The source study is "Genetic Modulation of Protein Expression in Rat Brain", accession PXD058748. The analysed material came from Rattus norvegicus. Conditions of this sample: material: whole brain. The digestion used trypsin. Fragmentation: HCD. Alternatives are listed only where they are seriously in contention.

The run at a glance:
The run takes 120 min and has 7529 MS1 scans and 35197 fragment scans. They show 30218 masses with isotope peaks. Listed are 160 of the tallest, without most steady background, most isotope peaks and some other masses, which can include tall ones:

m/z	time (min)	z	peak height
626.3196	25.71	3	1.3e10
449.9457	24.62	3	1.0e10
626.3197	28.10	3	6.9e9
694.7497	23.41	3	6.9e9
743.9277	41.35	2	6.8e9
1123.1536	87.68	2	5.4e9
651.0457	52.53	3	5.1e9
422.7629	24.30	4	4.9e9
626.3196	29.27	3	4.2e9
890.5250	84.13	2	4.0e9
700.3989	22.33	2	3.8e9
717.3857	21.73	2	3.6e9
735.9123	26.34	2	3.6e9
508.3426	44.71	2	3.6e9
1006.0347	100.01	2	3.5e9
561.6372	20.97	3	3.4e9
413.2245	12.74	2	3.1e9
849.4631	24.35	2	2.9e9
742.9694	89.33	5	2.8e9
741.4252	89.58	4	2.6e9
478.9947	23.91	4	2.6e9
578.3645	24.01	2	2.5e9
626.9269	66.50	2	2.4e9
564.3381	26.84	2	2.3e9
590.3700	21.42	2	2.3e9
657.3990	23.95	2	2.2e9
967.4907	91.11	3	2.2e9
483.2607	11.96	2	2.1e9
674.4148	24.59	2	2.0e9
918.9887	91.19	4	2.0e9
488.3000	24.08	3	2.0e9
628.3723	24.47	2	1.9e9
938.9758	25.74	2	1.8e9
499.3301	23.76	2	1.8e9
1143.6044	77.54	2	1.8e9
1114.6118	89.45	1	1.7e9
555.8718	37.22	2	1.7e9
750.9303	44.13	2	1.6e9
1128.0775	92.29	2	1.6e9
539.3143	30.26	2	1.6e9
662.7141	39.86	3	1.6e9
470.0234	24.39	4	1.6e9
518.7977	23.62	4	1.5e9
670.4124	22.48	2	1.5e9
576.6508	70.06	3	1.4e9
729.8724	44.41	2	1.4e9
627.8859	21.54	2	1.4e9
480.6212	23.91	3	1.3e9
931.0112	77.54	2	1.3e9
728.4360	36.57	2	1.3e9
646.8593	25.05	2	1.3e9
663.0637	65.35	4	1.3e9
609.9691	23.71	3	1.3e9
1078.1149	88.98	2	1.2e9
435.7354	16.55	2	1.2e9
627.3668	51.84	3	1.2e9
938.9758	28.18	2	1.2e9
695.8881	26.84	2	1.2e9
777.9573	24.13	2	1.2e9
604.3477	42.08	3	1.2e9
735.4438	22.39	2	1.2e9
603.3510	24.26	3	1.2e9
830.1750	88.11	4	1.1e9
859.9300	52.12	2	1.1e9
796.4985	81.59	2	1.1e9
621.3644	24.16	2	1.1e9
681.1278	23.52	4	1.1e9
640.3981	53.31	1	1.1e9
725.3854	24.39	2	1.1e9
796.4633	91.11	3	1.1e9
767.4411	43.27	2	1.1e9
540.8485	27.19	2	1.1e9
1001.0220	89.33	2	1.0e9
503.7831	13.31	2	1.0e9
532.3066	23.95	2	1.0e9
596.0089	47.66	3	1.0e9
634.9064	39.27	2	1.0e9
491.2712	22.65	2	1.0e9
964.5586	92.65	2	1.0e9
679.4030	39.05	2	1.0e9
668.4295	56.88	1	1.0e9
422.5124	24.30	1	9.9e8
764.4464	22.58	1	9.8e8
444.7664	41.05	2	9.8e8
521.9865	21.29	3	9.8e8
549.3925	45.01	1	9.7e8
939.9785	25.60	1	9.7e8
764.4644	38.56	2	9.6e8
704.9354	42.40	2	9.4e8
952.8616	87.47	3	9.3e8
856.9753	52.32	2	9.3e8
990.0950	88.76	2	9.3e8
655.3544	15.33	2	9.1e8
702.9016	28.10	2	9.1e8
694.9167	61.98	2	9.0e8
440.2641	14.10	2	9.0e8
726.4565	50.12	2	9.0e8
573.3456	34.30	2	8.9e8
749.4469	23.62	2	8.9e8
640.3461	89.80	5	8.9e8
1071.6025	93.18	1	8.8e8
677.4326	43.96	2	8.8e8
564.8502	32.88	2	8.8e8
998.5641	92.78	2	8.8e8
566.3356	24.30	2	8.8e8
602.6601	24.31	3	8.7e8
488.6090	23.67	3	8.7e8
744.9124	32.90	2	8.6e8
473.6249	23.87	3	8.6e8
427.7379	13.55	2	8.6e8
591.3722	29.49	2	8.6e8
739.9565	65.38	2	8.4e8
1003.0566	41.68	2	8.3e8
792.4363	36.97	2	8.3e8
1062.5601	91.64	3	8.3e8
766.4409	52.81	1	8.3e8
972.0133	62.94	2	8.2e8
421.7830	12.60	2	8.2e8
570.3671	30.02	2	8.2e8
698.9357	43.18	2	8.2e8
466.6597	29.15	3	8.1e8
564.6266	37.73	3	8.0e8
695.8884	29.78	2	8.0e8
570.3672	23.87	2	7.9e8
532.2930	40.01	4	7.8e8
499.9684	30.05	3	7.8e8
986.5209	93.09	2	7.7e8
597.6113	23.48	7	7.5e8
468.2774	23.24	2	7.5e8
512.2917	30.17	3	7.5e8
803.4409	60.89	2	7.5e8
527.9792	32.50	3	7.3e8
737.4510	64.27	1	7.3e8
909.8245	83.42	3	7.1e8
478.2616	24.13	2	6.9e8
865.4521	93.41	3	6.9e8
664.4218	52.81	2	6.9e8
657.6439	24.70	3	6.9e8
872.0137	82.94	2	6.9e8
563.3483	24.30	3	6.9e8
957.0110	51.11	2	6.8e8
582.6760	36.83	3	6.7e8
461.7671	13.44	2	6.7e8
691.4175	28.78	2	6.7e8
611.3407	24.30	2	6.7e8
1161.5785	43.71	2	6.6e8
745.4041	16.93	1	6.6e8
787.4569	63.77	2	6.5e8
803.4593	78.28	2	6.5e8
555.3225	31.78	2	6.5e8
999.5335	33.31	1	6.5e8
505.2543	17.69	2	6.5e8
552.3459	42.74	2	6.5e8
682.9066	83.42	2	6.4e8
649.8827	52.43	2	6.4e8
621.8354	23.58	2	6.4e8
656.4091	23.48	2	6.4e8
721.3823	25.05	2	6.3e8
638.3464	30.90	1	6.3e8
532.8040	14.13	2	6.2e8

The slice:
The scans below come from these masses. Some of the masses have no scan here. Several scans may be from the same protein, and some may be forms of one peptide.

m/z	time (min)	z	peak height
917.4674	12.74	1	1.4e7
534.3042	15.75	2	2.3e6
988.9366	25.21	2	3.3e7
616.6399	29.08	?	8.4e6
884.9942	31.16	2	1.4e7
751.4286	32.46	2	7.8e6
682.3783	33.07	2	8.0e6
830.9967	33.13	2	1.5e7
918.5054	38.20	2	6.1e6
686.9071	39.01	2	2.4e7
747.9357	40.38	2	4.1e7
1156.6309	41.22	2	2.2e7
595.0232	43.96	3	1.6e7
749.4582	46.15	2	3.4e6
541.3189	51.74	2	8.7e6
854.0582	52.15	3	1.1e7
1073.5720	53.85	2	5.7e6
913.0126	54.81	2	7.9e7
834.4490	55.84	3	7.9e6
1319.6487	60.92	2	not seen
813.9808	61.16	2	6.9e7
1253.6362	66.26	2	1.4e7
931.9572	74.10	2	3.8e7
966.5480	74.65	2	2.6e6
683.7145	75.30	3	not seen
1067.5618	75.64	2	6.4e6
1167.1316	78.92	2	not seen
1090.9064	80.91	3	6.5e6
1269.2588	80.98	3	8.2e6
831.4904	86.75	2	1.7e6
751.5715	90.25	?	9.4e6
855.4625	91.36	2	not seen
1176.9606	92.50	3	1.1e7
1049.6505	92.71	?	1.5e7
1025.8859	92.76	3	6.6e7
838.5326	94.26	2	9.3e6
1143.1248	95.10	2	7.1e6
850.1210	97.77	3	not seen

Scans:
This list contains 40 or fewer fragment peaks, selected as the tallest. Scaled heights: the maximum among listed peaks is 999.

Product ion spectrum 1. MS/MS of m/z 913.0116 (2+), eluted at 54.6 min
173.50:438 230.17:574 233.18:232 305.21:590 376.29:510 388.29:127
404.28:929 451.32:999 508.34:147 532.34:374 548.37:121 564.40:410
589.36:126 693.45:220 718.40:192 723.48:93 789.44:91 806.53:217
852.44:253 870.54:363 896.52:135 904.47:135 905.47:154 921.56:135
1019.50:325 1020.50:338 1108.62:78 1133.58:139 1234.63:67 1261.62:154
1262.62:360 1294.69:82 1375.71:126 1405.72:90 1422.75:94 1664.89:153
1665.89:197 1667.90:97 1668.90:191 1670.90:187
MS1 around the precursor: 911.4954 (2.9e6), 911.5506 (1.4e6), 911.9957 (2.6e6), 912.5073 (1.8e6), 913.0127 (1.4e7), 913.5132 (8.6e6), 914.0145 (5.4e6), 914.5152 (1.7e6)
Shortlist:
#1 (+304.21)-VQGEADDLEIK(+304.21) (prob. 99%)
Fragment matches:
451.32 y1
404.28 b1
305.21 tag ion
376.29 a1
564.40 y2
532.34 b2
1020.50 b7 iso1
1019.50 b7
693.45 y3
806.53 y4
718.40 b4
905.47 b6 iso1
1261.62 b9
921.56 y5
904.47 b6
589.36 b3
789.44 b5

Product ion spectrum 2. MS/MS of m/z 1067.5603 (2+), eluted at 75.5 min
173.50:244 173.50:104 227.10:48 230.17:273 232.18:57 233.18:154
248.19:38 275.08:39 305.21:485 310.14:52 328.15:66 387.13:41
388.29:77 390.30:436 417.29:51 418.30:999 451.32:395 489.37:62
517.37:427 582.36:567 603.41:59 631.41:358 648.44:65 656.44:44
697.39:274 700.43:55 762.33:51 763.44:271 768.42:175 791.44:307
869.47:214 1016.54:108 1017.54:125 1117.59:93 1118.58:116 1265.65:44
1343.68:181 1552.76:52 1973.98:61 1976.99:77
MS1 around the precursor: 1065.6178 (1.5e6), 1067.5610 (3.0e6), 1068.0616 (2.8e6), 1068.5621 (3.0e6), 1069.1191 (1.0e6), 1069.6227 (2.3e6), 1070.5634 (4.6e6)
Shortlist:
#1 (+304.21)-LVNC(+57.02)PETFTADMK(+304.21) (prob. 99%)
Fragment matches:
418.30 b1
582.36 y2
305.21 tag ion
390.30 a1
517.37 b2
451.32 y1
631.41 b3
791.44 b4
697.39 y3
763.44 a4
869.47 y5
1343.68 y9
768.42 y4
1017.54 b6
1118.58 b7
1016.54 y6
1117.59 y7
328.15 internal PET
489.37 a2
603.41 a3
310.14 internal PET-H2O
1552.76 b11
227.10 internal PE
1265.65 b8
387.13 internal C(+57.02)PE
275.08 internal NC(+57.02)

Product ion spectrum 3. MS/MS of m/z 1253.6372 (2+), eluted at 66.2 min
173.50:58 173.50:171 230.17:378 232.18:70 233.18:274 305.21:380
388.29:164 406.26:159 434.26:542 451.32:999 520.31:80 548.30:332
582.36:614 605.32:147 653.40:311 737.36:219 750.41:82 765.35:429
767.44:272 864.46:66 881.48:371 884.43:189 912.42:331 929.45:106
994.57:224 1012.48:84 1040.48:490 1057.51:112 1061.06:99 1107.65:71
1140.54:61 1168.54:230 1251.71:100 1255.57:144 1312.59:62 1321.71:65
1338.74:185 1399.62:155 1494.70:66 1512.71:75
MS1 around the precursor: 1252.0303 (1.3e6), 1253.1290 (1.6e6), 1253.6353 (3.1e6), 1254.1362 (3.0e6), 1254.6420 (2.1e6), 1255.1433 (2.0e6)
Shortlist:
#1 (+304.21)-ENGC(+57.02)FQQSGSLLNNAMK(+304.21) (prob. 99%)
Fragment matches:
451.32 y1
582.36 y2
434.26 b1
1040.48 b6
765.35 b4
305.21 tag ion
881.48 y5
548.30 b2
912.42 b5
653.40 y3
767.44 y4
1168.54 b7
994.57 y6
737.36 a4
884.43 a5
1338.74 y10
406.26 a1
1399.62 b10
605.32 b3
1255.57 b8
1251.71 y9
1012.48 a6
750.41 y4-NH3
520.31 a2
1512.71 b11
1107.65 y7
864.46 y5-NH3
1494.70 b11-H2O
1321.71 y10-NH3
1312.59 b9
1140.54 a7

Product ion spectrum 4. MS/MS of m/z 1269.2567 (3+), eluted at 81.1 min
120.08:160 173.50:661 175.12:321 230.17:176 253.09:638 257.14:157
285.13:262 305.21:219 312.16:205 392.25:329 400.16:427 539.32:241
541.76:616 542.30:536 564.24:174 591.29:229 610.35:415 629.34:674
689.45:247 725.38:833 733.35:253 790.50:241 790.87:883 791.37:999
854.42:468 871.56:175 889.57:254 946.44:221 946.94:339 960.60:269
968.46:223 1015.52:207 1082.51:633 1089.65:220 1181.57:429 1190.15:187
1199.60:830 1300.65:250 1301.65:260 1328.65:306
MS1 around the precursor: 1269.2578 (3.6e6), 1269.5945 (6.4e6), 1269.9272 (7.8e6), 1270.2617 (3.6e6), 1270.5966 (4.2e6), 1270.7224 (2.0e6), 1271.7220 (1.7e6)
Shortlist:
#1 (+304.21)-SFADENNVFHDPVDGWQNETPSGSLESPAQAR (prob. 99%)
Fragment matches:
791.37 b11++ iso1
790.87 b11++
725.38 b4
1199.60 y12
629.34 y6
253.09 internal HD
1082.51 b7
542.30 y5
854.42 b5
1181.57 b8
400.16 internal FHD
610.35 b3
946.94 b14++ iso1
392.25 b1
175.12 y1
1328.65 b9
285.13 internal FH
1301.65 y13 iso1
733.35 b10++
1300.65 y13
539.32 b2
968.46 b6
946.44 b14++
305.21 tag ion
1015.52 y10
312.16 internal DPV
120.08 immonium F
257.14 internal FH-CO

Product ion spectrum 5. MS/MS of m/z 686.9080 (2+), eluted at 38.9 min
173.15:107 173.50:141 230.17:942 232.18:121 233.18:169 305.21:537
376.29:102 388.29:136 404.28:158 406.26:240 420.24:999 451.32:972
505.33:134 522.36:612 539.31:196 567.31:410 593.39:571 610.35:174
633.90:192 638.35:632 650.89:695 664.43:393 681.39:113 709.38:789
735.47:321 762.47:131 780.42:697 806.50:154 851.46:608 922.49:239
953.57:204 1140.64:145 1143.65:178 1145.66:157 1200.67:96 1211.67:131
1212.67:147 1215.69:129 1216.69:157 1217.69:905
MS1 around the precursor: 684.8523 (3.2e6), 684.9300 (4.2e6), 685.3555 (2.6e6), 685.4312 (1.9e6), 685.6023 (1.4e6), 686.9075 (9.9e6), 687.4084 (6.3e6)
Shortlist:
#1 (+304.21)-DFAAAAAK(+304.21) (prob. 99%)
Fragment matches:
420.24 b1
451.32 y1
709.38 b4
780.42 b5
638.35 b3
522.36 y2
851.46 b6
593.39 y3
305.21 tag ion
567.31 b2
664.43 y4
735.47 y5
922.49 b7
953.57 y7
539.31 a2
610.35 a3
806.50 y6
505.33 y2-NH3
681.39 a4

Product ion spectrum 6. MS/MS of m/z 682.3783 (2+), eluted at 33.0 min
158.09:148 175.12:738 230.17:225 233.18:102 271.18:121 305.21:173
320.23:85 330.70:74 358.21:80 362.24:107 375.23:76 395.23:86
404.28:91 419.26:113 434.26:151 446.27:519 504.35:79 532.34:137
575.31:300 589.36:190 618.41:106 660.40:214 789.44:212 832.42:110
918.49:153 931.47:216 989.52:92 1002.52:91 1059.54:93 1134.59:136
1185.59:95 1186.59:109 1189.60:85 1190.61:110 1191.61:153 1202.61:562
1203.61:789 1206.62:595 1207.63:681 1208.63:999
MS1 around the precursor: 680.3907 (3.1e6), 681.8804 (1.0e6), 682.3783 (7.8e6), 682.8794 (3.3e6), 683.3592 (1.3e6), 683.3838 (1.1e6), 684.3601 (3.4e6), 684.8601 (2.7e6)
Shortlist:
#1 (+304.21)-GGLGAEEASLR (prob. 99%)
Fragment matches:
175.12 y1
446.27 y4
575.31 y5
660.40 b5
789.44 b6
589.36 b4
305.21 tag ion
918.49 b7
158.09 y1-NH3
532.34 b3
271.18 y2-NH3
419.26 b2
832.42 y8
362.24 b1
989.52 b8
1002.52 y10
358.21 y3-NH3
504.35 a3
375.23 y3

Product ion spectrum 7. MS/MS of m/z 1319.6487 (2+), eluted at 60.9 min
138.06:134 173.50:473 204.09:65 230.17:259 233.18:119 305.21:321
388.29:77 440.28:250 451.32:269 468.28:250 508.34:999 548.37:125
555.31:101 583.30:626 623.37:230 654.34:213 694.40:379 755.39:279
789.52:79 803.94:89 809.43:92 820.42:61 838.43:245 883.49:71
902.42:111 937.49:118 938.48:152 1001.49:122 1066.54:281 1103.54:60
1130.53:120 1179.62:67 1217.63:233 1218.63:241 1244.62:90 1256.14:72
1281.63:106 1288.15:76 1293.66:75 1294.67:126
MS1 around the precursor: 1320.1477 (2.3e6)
Shortlist:
#1 (+304.21)-YDATM(+15.99)VEINPM(+15.99)VEDADGK(+304.21) (prob. 99%)
Fragment matches:
508.34 y2
583.30 b2
694.40 y4
305.21 tag ion
1066.54 b7-CH4SO
755.39 b4
451.32 y1
468.28 b1
440.28 a1
838.43 b5-CH4SO
1218.63 y9-CH4SO iso1
1217.63 y9-CH4SO
623.37 y3
654.34 b3
938.48 y6
1001.49 b6
1130.53 b7
937.49 b6-CH4SO
902.42 b5
1281.63 y9
555.31 a2
809.43 y5
1293.66 b9-CH4SO
1179.62 b8-CH4SO

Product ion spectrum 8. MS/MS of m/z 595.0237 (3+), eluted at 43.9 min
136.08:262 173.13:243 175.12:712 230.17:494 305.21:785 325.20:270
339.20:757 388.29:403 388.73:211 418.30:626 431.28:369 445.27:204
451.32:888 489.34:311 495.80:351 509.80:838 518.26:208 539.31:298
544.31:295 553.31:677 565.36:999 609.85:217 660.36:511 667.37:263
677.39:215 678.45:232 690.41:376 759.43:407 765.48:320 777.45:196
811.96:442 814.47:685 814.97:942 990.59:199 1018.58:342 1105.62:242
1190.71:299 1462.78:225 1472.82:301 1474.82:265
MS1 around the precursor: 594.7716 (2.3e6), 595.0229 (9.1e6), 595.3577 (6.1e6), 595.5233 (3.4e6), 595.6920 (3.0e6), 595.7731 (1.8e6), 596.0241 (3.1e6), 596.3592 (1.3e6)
Shortlist:
#1 (+304.21)-RSEVLESLNK(+304.21) (prob. 99%)
Fragment matches:
565.36 y2
451.32 y1
509.80 b6++
305.21 tag ion
339.20 b3++
553.31 b7++
660.36 b3-NH3
759.43 b4-NH3
1018.58 b6
765.48 y4
544.31 b7-H2O++
1105.62 b7
678.45 y3
609.85 b8++
677.39 b3
388.73 b4++
445.27 b5++
990.59 a6

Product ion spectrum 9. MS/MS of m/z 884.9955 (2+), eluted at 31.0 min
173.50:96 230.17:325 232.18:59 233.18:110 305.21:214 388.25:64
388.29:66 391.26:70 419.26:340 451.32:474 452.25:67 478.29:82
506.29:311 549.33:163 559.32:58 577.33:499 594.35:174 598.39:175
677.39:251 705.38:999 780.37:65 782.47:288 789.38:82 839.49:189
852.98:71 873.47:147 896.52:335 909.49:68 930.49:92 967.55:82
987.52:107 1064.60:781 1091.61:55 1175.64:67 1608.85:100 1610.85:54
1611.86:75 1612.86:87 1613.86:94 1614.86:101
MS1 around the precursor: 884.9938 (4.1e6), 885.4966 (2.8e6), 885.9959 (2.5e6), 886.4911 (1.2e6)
Shortlist:
#1 (+304.21)-NSAQPAGGPSFK(+304.21) (prob. 99%)
Fragment matches:
705.38 b4
1064.60 y8
577.33 b3
451.32 y1
419.26 b1
896.52 y6
506.29 b2
782.47 y4
677.39 a4
305.21 tag ion
839.49 y5
598.39 y2
549.33 a3
873.47 b6
987.52 b8
930.49 b7
967.55 y7
478.29 a2
391.26 a1
1175.64 y9-NH3
559.32 b3-H2O

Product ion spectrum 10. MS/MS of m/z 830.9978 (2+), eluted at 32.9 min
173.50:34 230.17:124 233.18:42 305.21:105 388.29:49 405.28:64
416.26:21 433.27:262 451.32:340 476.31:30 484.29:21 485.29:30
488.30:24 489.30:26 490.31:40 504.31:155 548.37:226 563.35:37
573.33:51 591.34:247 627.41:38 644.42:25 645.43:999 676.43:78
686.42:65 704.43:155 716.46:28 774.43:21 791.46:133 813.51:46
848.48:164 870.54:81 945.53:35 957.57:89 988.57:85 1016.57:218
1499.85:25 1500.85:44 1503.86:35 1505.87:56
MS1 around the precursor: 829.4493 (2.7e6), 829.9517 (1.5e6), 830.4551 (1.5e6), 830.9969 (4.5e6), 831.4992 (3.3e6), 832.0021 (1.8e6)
Shortlist:
#1 (+304.21)-QASISGPAPPK(+304.21) (prob. 99%)
Fragment matches:
645.43 y3
451.32 y1
433.27 b1
591.34 b3
548.37 y2
1016.57 b8
848.48 b6
704.43 b4
504.31 b2
791.46 b5
305.21 tag ion
957.57 y7
988.57 a8
870.54 y6
676.43 a4
686.42 b4-H2O
405.28 a1
573.33 b3-H2O
813.51 y5
627.41 y3-H2O
563.35 a3
945.53 b7
476.31 a2
716.46 y4
774.43 b5-NH3

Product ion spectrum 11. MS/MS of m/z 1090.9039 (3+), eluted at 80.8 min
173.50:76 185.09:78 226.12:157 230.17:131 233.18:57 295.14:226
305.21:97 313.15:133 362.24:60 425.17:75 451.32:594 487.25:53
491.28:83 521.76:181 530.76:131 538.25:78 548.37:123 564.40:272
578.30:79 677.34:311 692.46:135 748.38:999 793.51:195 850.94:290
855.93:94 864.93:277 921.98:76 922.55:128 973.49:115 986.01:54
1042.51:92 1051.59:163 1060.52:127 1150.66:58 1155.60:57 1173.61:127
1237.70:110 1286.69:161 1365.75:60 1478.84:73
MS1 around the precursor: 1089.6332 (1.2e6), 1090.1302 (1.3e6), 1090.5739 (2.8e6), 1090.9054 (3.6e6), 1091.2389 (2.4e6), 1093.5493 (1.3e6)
Shortlist:
#1 (+304.21)-GEGEAPQSLLTM(+15.99)EEIQSVEETQIK(+304.21) (prob. 99%)
Fragment matches:
748.38 b5
451.32 y1
677.34 b4
564.40 y2
295.14 internal PQS-H2O
793.51 y4
1051.59 y6
1286.69 b10
226.12 internal PQ
692.46 y3
313.15 internal PQS
922.55 y5
1173.61 b9
1060.52 b8
973.49 b7
1237.70 y8
305.21 tag ion
1042.51 b8-H2O
491.28 b2
1478.84 y10
362.24 b1
1365.75 y9
1150.66 y7
1155.60 b9-H2O

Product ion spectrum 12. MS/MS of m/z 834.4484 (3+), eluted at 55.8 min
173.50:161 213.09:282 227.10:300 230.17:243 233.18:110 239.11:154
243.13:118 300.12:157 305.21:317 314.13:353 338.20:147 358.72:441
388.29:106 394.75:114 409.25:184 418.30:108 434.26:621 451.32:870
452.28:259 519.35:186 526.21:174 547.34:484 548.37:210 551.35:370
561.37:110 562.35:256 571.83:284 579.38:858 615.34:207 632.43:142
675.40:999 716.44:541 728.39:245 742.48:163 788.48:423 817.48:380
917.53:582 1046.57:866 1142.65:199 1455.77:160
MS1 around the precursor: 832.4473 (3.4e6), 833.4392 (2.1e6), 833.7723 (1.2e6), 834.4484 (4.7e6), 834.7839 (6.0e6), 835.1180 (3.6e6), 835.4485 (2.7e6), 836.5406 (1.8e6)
Shortlist:
#1 (+304.21)-ELQLEEPESPDITHQK(+304.21) (prob. 99%)
Fragment matches:
675.40 b3
451.32 y1
1046.57 b6
579.38 y2
434.26 b1
917.53 b5
716.44 y3
547.34 b2
358.72 y3++
788.48 b4
817.48 y4
314.13 internal PES
305.21 tag ion
227.10 internal EP
571.83 y7++
213.09 internal PD
562.35 y2-NH3
728.39 y10++
615.34 y8++
1142.65 y7
519.35 a2
409.25 y4++
526.21 internal PESPD
1455.77 y10
300.12 internal SPD
239.11 internal TH
243.13 internal LE
561.37 y2-H2O

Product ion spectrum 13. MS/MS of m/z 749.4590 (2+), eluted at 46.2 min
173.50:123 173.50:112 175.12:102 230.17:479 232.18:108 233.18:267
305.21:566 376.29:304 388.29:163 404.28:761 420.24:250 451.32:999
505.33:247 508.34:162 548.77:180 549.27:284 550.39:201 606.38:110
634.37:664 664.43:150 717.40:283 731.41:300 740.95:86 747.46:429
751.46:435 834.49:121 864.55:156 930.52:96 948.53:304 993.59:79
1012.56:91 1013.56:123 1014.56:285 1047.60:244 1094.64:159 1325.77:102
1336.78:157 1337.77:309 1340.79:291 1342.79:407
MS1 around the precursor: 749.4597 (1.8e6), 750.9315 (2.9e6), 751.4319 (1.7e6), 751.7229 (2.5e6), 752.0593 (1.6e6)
Shortlist:
#1 (+304.21)-VTEISNVK(+304.21) (prob. 99%)
Fragment matches:
451.32 y1
404.28 b1
634.37 b3
305.21 tag ion
751.46 y4
747.46 b4
948.53 b6
376.29 a1
505.33 b2
1047.60 b7
550.39 y2
1094.64 y7
864.55 y5
664.43 y3
834.49 b5
606.38 a3
930.52 b6-H2O
740.95 parent-NH3++
993.59 y6

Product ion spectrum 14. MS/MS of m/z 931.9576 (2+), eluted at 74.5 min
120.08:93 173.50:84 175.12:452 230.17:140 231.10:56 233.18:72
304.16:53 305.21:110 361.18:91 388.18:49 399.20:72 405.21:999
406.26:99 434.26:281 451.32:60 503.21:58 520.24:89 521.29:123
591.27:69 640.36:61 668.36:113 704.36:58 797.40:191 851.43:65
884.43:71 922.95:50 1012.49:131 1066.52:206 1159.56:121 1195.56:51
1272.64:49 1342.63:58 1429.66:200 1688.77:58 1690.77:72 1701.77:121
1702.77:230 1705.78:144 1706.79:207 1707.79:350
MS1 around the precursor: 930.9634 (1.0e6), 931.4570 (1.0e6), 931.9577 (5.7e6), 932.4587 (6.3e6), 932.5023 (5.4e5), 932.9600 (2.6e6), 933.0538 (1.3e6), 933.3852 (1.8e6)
Shortlist:
#1 (+304.21)-ESFESQFLADTER (prob. 99%)
Fragment matches:
405.21 y3
175.12 y1
434.26 b1
1066.52 y9
1429.66 y12
797.40 b4
1012.49 b6
521.29 b2
1159.56 b7
668.36 b3
305.21 tag ion
406.26 a1
120.08 immonium F
520.24 y4
884.43 b5
591.27 y5
851.43 y7
640.36 a3
1342.63 y11
503.21 y4-NH3
704.36 y6
231.10 internal TE
304.16 y2
1195.56 y10
922.95 parent-H2O++
388.18 y3-NH3
1272.64 b8

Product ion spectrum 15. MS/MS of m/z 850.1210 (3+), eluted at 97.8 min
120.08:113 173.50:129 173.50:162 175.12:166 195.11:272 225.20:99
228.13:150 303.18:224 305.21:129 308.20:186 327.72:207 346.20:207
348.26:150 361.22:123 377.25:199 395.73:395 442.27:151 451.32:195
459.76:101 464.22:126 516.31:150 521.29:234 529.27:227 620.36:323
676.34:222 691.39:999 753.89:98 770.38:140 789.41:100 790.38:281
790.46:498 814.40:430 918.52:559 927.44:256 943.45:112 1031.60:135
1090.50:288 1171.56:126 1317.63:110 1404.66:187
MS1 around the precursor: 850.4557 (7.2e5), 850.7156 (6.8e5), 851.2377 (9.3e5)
Shortlist:
#1 (+304.21)-TDVAVQIISNIYHNFPEQR (prob. 99%)
Fragment matches:
691.39 b4
918.52 b6
790.46 b5
620.36 b3
1090.50 y8
790.38 y6
927.44 y7
521.29 b2
529.27 y4
303.18 y2
676.34 y5
1404.66 y11
175.12 y1
228.13 internal VQ
1031.60 b7
305.21 tag ion
464.22 y7++
120.08 immonium F
1317.63 y10

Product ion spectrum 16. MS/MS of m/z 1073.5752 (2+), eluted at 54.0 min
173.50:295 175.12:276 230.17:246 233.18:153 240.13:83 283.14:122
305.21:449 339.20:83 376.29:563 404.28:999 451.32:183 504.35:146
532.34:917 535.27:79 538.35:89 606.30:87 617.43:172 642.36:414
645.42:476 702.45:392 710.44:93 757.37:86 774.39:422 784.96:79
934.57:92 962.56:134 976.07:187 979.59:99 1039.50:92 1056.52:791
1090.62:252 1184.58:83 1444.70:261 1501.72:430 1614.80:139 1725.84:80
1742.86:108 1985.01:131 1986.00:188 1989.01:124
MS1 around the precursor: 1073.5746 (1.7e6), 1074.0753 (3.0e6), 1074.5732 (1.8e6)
Shortlist:
#1 (+304.21)-VQLGPYQPGQPAAC(+57.02)TVR (prob. 99%)
Fragment matches:
404.28 b1
532.34 b2
1056.52 y10
376.29 a1
645.42 b3
305.21 tag ion
1501.72 y14
774.39 y7
702.45 b4
175.12 y1
1444.70 y13
1090.62 b7
617.43 a3
504.35 a2
1614.80 y15
962.56 b6
283.14 internal QPG
1742.86 y16
1039.50 y10-NH3
934.57 a6
606.30 y5
757.37 y7-NH3
240.13 internal PAA
1184.58 y11
1725.84 y16-NH3
535.27 y4

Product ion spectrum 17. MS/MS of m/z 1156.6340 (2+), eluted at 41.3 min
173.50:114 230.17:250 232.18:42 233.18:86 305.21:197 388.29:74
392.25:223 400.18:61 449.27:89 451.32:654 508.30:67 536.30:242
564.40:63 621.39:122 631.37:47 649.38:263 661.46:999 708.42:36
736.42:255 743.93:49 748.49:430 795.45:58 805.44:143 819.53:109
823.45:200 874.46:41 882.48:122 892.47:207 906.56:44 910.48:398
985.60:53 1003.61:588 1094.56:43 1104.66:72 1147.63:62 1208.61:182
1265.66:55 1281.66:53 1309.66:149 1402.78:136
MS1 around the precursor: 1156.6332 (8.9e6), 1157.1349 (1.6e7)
Shortlist:
#1 (+304.21)-SGSLSSSPSNTPSASPLK(+304.21) (prob. 99%)
Fragment matches:
661.46 y3
451.32 y1
1003.61 y7
748.49 y4
910.48 b7
649.38 b4
736.42 b5
536.30 b3
392.25 b1
892.47 b7-H2O
823.45 b6
305.21 tag ion
1208.61 b10
1309.66 b11
805.44 b6-H2O
1402.78 y11
621.39 a4
882.48 a7
819.53 y5
449.27 b2
1104.66 y8
508.30 a3
564.40 y2
1147.63 parent-H2O++
400.18 internal PSNT
795.45 a6
1281.66 a11
985.60 y7-H2O
631.37 b4-H2O
906.56 y6
1094.56 b9
708.42 a5

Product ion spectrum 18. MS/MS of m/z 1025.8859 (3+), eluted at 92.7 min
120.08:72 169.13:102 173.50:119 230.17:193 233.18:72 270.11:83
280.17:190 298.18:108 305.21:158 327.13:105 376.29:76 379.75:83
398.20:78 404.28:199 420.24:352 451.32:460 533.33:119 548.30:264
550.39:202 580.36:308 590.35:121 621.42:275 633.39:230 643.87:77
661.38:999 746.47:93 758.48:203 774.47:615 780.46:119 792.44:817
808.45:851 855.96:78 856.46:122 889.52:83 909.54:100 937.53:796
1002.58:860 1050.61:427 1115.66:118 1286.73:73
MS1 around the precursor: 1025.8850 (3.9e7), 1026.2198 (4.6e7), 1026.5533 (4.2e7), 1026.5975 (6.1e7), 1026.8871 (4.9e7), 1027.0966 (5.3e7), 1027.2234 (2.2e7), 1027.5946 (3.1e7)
Shortlist:
#1 (+304.21)-VEGAFPVTM(+15.99)LPGDGVGPELMHAVK(+304.21) (prob. 90%)
Fragment matches:
661.38 b4
808.45 b5
451.32 y1
621.42 y3
633.39 a4
758.48 y4
550.39 y2
404.28 b1
280.17 internal PVT-H2O
305.21 tag ion
856.46 y14++ iso1
590.35 b3
780.46 a5
533.33 b2
298.18 internal PVT
327.13 internal PGDG
889.52 y5
270.11 internal PGD
379.75 y4++
855.96 y14++
376.29 a1
120.08 immonium F

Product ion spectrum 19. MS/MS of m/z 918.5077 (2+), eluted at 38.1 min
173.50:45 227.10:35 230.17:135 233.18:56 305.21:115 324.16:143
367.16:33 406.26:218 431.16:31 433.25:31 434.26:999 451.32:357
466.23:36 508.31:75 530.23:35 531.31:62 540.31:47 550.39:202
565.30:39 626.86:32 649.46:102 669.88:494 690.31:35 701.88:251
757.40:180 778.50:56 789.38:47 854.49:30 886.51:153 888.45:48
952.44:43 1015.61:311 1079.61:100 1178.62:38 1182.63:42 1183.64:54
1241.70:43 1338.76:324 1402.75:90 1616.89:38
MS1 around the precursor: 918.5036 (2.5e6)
Shortlist:
#1 (+304.21)-EPPEPGM(+15.99)EVVK(+304.21) (prob. 99%)
Fragment matches:
434.26 b1
669.88 y10-CH4SO++
451.32 y1
1338.76 y10-CH4SO
1015.61 y7-CH4SO
701.88 y10++
406.26 a1
550.39 y2
757.40 b4
886.51 parent-CH4SO++
324.16 internal PPE
305.21 tag ion
649.46 y3
1079.61 y7
1402.75 y10
508.31 y7-CH4SO++
531.31 b2
778.50 y4
540.31 y7++
1241.70 y9-CH4SO
530.23 internal PGM(+15.99)EV
227.10 internal PE
431.16 internal EPGM(+15.99)

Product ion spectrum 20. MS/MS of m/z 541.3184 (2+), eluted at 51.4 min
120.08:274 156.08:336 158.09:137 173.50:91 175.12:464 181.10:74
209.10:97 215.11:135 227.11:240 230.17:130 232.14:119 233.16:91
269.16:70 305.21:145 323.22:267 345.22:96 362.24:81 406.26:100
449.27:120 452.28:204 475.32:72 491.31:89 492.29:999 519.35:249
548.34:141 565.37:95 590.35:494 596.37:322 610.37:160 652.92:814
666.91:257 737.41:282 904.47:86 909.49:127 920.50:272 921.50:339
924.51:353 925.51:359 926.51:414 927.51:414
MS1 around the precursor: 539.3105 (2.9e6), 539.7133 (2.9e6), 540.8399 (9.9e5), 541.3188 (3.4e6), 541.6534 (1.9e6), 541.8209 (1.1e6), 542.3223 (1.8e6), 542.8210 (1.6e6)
Shortlist:
#1 (+304.21)-GIDFIGR (prob. 99%)
Fragment matches:
492.29 y4
590.35 b3
175.12 y1
737.41 b4
120.08 immonium F
305.21 tag ion
158.09 y1-NH3
215.11 y2-NH3
232.14 y2
345.22 y3
362.24 b1
475.32 b2

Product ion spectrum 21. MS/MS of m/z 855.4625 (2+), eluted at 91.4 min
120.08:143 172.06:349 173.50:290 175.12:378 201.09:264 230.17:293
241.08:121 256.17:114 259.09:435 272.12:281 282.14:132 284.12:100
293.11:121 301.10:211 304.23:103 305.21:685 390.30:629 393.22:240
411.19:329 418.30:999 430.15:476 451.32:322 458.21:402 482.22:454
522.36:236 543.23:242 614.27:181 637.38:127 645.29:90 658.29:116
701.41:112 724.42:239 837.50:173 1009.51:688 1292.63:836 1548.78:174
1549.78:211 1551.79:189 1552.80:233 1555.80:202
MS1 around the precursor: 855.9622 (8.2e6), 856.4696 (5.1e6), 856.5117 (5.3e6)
Shortlist:
#1 (+304.21)-LPADTC(+57.02)LLEFAR (prob. 90%)
Fragment matches:
418.30 b1
1292.63 y11
1009.51 y8
305.21 tag ion
390.30 a1
175.12 y1
393.22 y3
120.08 immonium F
658.29 internal PADTC(+57.02)L
701.41 b4
284.12 internal PAD

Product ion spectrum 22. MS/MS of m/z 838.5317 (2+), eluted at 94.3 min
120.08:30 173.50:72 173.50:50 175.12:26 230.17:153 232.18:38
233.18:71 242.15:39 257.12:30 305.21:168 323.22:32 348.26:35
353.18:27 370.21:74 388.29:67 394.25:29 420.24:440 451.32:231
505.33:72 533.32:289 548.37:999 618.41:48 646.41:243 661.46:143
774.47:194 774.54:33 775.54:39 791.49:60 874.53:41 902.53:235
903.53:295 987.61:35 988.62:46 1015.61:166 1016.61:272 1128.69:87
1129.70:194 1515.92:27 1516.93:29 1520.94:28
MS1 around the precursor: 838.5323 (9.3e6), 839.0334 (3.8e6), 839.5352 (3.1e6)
Shortlist:
#1 (+304.21)-DLLQQLLPK(+304.21) (prob. 99%)
Fragment matches:
548.37 y2
420.24 b1
533.32 b2
646.41 b3
902.53 b5
451.32 y1
774.47 b4
305.21 tag ion
1015.61 b6
661.46 y3
1128.69 b7
370.21 internal LQQ
505.33 a2
618.41 a3
874.53 a5
242.15 internal LQ
987.61 a6
774.54 y4
257.12 internal QQ

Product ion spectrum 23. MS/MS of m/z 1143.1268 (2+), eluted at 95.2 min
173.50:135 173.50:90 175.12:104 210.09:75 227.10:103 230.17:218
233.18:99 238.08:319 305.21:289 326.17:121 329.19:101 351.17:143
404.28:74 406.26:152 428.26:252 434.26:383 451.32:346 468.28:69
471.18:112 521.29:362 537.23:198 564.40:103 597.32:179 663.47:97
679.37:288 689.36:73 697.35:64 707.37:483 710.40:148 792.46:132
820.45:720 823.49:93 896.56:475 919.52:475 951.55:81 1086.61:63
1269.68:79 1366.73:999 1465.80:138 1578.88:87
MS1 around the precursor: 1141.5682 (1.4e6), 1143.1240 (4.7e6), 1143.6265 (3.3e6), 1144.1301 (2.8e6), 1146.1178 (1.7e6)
Shortlist:
#1 (+304.21)-ESWLVPGSNDLLLEVGPR (prob. 99%)
Fragment matches:
1366.73 y13
820.45 b4
707.37 b3
896.56 y8
919.52 b5
434.26 b1
521.29 b2
305.21 tag ion
679.37 a3
428.26 y4
406.26 a1
1465.80 y14
792.46 a4
471.18 internal PGSND
175.12 y1
329.19 y3
1578.88 y15
1269.68 y12
689.36 b3-H2O

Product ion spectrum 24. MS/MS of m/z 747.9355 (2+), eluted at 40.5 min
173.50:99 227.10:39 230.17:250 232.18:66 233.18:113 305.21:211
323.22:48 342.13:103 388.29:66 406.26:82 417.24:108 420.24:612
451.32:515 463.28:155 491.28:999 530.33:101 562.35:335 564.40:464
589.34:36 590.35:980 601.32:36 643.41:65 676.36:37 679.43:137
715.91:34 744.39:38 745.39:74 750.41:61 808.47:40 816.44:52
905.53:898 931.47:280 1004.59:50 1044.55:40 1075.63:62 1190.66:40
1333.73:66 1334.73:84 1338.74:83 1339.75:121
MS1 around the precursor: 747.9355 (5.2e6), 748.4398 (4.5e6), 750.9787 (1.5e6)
Shortlist:
#1 (+304.21)-DAVPEDIK(+304.21) (prob. 99%)
Fragment matches:
491.28 b2
590.35 b3
905.53 y5
420.24 b1
451.32 y1
564.40 y2
562.35 a3
931.47 b6
305.21 tag ion
463.28 a2
679.43 y3
342.13 internal PED
1075.63 y7
816.44 b5
1004.59 y6
1044.55 b7
808.47 y4
227.10 internal PE

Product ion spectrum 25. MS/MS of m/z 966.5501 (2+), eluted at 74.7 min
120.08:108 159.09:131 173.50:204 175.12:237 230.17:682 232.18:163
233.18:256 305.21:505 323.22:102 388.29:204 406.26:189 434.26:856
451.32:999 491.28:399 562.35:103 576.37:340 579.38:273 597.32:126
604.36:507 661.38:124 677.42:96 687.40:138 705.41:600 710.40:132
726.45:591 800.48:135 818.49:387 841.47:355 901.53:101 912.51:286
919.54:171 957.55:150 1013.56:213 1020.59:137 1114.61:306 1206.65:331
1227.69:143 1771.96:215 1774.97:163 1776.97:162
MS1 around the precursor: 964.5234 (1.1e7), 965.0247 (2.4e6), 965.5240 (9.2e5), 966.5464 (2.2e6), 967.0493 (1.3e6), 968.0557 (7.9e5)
Shortlist:
#1 (+304.21)-EGLTLTTADFQK(+304.21) (prob. 99%)
Fragment matches:
451.32 y1
434.26 b1
705.41 b4
726.45 y3
604.36 b3
305.21 tag ion
491.28 b2
818.49 b5
841.47 y4
576.37 a3
1206.65 b9
1114.61 y7
912.51 y5
579.38 y2
1013.56 y6
406.26 a1
919.54 b6
957.55 parent-H2O++
1227.69 y8
687.40 b4-H2O
1020.59 b7
800.48 b5-H2O
120.08 immonium F
562.35 y2-NH3
901.53 b6-H2O
677.42 a4

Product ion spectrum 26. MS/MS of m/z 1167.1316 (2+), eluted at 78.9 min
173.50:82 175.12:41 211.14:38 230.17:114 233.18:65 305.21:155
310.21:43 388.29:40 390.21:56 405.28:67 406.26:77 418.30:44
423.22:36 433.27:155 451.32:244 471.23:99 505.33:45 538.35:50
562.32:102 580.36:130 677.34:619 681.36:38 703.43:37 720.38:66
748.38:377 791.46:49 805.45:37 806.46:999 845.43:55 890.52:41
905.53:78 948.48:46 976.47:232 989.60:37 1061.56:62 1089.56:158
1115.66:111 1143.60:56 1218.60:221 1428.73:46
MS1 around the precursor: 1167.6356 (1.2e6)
Shortlist:
#1 (+304.21)-QEDAPMIEPLVPEEK(+304.21) (prob. 99%)
Fragment matches:
806.46 y4
677.34 b3
748.38 b4
451.32 y1
976.47 b6
1218.60 b8
1089.56 b7
433.27 b1
305.21 tag ion
580.36 y2
1115.66 y7
562.32 b2
471.23 internal PMIE
905.53 y5
405.28 a1
720.38 a4
1061.56 a7
845.43 b5
948.48 a6
1428.73 b10
310.21 internal PLV
211.14 internal PL
681.36 internal PMIEPL

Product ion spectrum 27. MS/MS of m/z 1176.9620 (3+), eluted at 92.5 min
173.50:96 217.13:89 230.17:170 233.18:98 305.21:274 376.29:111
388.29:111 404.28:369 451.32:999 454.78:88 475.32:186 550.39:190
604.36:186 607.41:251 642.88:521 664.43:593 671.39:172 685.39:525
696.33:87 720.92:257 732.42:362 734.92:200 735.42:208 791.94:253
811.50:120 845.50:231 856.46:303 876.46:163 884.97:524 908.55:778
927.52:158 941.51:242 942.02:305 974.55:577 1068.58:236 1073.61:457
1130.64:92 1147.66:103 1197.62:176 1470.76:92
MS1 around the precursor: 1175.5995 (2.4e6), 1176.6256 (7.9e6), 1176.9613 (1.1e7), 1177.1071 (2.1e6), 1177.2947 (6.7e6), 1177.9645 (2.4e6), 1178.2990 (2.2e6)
Shortlist:
#1 (+304.21)-VAEQLEVGM(+15.99)VGVNEGLISSVEC(+57.02)PFGGVK(+304.21) (prob. 90%)
Fragment matches:
451.32 y1
908.55 y6
664.43 y4
974.55 b6
1073.61 b7
404.28 b1
732.42 b4
305.21 tag ion
607.41 y3
1068.58 y7
845.50 b5
550.39 y2
604.36 b3
475.32 b2
1197.62 y8
811.50 y5
376.29 a1
1470.76 y11
1130.64 b8
454.78 y6++

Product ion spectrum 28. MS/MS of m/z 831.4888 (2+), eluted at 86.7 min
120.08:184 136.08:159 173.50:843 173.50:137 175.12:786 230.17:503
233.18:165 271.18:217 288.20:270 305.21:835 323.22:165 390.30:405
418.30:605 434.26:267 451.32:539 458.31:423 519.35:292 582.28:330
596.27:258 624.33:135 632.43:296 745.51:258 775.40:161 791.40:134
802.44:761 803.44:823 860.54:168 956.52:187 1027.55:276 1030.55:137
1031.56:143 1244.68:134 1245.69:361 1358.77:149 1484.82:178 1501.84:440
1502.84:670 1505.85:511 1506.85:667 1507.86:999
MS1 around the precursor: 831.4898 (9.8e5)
Shortlist:
#1 (+304.21)-LTILDQSEAVIR (prob. 99%)
Fragment matches:
305.21 tag ion
175.12 y1
802.44 y7
418.30 b1
458.31 y4
390.30 a1
632.43 b3
519.35 b2
288.20 y2
745.51 b4
271.18 y2-NH3
860.54 b5
1031.56 y9 iso1
1030.55 y9
1244.68 y11

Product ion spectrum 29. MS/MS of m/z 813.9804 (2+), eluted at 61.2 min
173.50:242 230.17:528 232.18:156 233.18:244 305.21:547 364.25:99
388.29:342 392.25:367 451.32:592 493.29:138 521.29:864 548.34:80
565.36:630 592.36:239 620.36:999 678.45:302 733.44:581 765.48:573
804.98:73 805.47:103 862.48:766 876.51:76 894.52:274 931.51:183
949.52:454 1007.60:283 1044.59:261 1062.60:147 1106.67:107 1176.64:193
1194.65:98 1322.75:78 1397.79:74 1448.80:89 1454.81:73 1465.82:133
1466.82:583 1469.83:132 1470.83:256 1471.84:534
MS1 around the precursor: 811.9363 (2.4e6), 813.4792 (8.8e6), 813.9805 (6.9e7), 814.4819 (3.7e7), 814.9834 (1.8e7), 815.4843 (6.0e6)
Relative to scan 8, this peptide measures about 156.10 Da lighter. Shared peaks include scan 8's y1, y2, y3 and y4. Shifted by that mass: that scan's b3 to 521.29 (b2 here), b6 to 862.48 (b5 here), b7 to 949.52 (b6 here).
Shortlist:
#1 (+304.21)-SEVLESLNK(+304.21) (prob. 99%)
Fragment matches:
620.36 b3
521.29 b2
862.48 b5
565.36 y2
451.32 y1
733.44 b4
765.48 y4
305.21 tag ion
949.52 b6
392.25 b1
678.45 y3
1007.60 y6
894.52 y5
1044.59 b7-H2O
592.36 a3
1176.64 b8
931.51 b6-H2O
1062.60 b7
493.29 a2
1106.67 y7
805.47 parent-NH3++
364.25 a1
548.34 y2-NH3
876.51 y5-H2O
804.98 parent-H2O++

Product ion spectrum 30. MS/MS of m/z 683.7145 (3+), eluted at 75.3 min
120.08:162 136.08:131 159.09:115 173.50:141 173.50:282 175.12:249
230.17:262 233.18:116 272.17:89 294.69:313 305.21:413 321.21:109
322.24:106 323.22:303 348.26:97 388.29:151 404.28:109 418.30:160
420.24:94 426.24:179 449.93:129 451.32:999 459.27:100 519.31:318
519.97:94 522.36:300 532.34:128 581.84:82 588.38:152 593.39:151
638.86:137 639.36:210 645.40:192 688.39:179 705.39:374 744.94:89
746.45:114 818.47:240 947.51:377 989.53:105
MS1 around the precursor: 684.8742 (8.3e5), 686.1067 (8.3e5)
Shortlist:
#1 (+304.21)-VDWLELNETGHK(+304.21) (prob. 99%)
Fragment matches:
451.32 y1
305.21 tag ion
947.51 b5
705.39 b3
519.31 b2
294.69 y2++
818.47 b4
645.40 y3
588.38 y2
159.09 immonium W
746.45 y4
404.28 b1
989.53 y6

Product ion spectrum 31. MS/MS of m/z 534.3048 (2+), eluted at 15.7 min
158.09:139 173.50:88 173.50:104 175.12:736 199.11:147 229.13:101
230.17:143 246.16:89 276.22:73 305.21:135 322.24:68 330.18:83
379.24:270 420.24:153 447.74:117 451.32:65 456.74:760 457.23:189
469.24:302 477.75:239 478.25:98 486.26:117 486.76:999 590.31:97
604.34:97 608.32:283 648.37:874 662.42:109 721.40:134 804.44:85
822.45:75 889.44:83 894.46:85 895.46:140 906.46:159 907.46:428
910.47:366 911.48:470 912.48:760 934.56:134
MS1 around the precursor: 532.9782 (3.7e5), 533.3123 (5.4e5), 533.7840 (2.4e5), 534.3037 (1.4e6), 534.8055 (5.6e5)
Shortlist:
#1 (+304.21)-DSTLTAR (prob. 99%)
Fragment matches:
648.37 y6
175.12 y1
608.32 b3
420.24 b1
158.09 y1-NH3
305.21 tag ion
721.40 b4
229.13 y2-NH3
590.31 b3-H2O
246.16 y2
804.44 b5-H2O
330.18 y3-NH3
822.45 b5

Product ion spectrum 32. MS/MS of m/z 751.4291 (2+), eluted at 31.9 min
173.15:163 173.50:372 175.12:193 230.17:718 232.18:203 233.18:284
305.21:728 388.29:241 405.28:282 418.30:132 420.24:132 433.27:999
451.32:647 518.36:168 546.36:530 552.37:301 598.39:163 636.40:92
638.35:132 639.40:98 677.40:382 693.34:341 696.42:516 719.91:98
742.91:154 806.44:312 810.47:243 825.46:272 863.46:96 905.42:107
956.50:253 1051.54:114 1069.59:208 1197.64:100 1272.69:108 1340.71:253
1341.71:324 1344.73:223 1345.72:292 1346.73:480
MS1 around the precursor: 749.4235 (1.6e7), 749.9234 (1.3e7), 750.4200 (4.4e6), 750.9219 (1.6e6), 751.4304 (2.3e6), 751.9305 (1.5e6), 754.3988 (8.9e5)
Shortlist:
#1 (+304.21)-QLMEGSTK(+304.21) (prob. 99%)
Fragment matches:
433.27 b1
305.21 tag ion
451.32 y1
546.36 b2
696.42 y4
677.40 b3
806.44 b4
552.37 y2
405.28 a1
825.46 y5
956.50 y6
1069.59 y7
518.36 a2
742.91 parent-NH3++
1051.54 b7
639.40 y3
863.46 b5

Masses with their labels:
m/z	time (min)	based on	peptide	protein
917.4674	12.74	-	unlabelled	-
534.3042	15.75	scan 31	(+304.21)-DSTLTAR	Aars1
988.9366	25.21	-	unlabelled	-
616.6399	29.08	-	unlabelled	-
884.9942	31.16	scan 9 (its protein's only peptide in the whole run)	(+304.21)-NSAQPAGGPSFK(+304.21)	Slco1c1 (rests on one peptide)
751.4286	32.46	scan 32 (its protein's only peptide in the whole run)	(+304.21)-QLMEGSTK(+304.21)	Hibch (rests on one peptide)
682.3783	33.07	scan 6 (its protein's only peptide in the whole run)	(+304.21)-GGLGAEEASLR	Gpr162 (rests on one peptide)
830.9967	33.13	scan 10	(+304.21)-QASISGPAPPK(+304.21)	Syn1
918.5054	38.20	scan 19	(+304.21)-EPPEPGM(+15.99)EVVK(+304.21)	Pfas
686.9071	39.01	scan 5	(+304.21)-DFAAAAAK(+304.21)	Epb41l3
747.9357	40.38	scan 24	(+304.21)-DAVPEDIK(+304.21)	Vwa8
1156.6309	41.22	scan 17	(+304.21)-SGSLSSSPSNTPSASPLK(+304.21)	Ank3
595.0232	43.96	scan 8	(+304.21)-RSEVLESLNK(+304.21)	A1m
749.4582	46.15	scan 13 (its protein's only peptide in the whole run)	(+304.21)-VTEISNVK(+304.21)	Dok4 (rests on one peptide)
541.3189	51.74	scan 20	(+304.21)-GIDFIGR	Pdpr
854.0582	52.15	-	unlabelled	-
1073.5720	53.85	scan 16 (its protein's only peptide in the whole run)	(+304.21)-VQLGPYQPGQPAAC(+57.02)TVR	Frmd8 (rests on one peptide)
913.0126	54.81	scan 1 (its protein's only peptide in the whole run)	(+304.21)-VQGEADDLEIK(+304.21)	Akap5 (rests on one peptide)
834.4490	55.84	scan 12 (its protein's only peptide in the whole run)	(+304.21)-ELQLEEPESPDITHQK(+304.21)	Trak1 (rests on one peptide)
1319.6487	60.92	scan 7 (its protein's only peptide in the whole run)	(+304.21)-YDATM(+15.99)VEINPM(+15.99)VEDADGK(+304.21)	Sucla2 (rests on one peptide)
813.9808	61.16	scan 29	(+304.21)-SEVLESLNK(+304.21)	A1m
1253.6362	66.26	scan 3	(+304.21)-ENGC(+57.02)FQQSGSLLNNAMK(+304.21)	A1m
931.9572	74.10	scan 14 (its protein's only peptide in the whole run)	(+304.21)-ESFESQFLADTER	Cul1 (rests on one peptide)
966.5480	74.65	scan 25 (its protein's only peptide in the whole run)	(+304.21)-EGLTLTTADFQK(+304.21)	Pex1 (rests on one peptide)
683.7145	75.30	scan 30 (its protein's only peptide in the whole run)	(+304.21)-VDWLELNETGHK(+304.21)	Ift172 (rests on one peptide)
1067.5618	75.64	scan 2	(+304.21)-LVNC(+57.02)PETFTADMK(+304.21)	Pdpr
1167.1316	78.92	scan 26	(+304.21)-QEDAPMIEPLVPEEK(+304.21)	a variant or close relative of Epb41l3
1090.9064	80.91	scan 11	(+304.21)-GEGEAPQSLLTM(+15.99)EEIQSVEETQIK(+304.21)	Grk2
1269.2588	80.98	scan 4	(+304.21)-SFADENNVFHDPVDGWQNETPSGSLESPAQAR	Ank3
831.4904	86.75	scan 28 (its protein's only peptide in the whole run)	(+304.21)-LTILDQSEAVIR	Traf6 (rests on one peptide)
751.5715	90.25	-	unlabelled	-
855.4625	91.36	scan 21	(+304.21)-LPADTC(+57.02)LLEFAR	Lpcat1
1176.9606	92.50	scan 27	(+304.21)-VAEQLEVGM(+15.99)VGVNEGLISSVEC(+57.02)PFGGVK(+304.21)	Aldh5a1
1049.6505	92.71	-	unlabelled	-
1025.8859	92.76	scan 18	(+304.21)-VEGAFPVTM(+15.99)LPGDGVGPELMHAVK(+304.21)	Idh3B
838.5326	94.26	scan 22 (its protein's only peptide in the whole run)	(+304.21)-DLLQQLLPK(+304.21)	Gtf2h1 (rests on one peptide)
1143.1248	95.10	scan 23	(+304.21)-ESWLVPGSNDLLLEVGPR	Pfas
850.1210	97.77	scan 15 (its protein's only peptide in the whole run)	(+304.21)-TDVAVQIISNIYHNFPEQR	Aqr (rests on one peptide)

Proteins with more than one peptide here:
- Scans 2 and 20: 2 peptides of Pyruvate dehydrogenase phosphatase regulatory subunit, mitochondrial (Pdpr, A0A8I5ZQQ3). These scans cover residues 403-415 and 795-801 of its 928 residues.
- Scans 3, 8 and 29: 3 peptides of Alpha-1-macroglobulin (A1m, Q63041). These scans cover residues 1091-1107 and 1177-1186 of its 1500 residues.
- Scans 4 and 17: 2 peptides of Ankyrin-3 (Ank3, O70511). These scans cover residues 1520-1537 and 2431-2462 of its 2622 residues.
- Scans 5 and 26: 2 peptides of Erythrocyte membrane protein band 4.1-like 3 (Epb41l3, A6KF70) or of its close relatives.
- Scans 19 and 23: 2 peptides of Phosphoribosylformylglycinamidine synthase (Pfas, D4AB17). These scans cover residues 76-93 and 441-451 of its 1337 residues.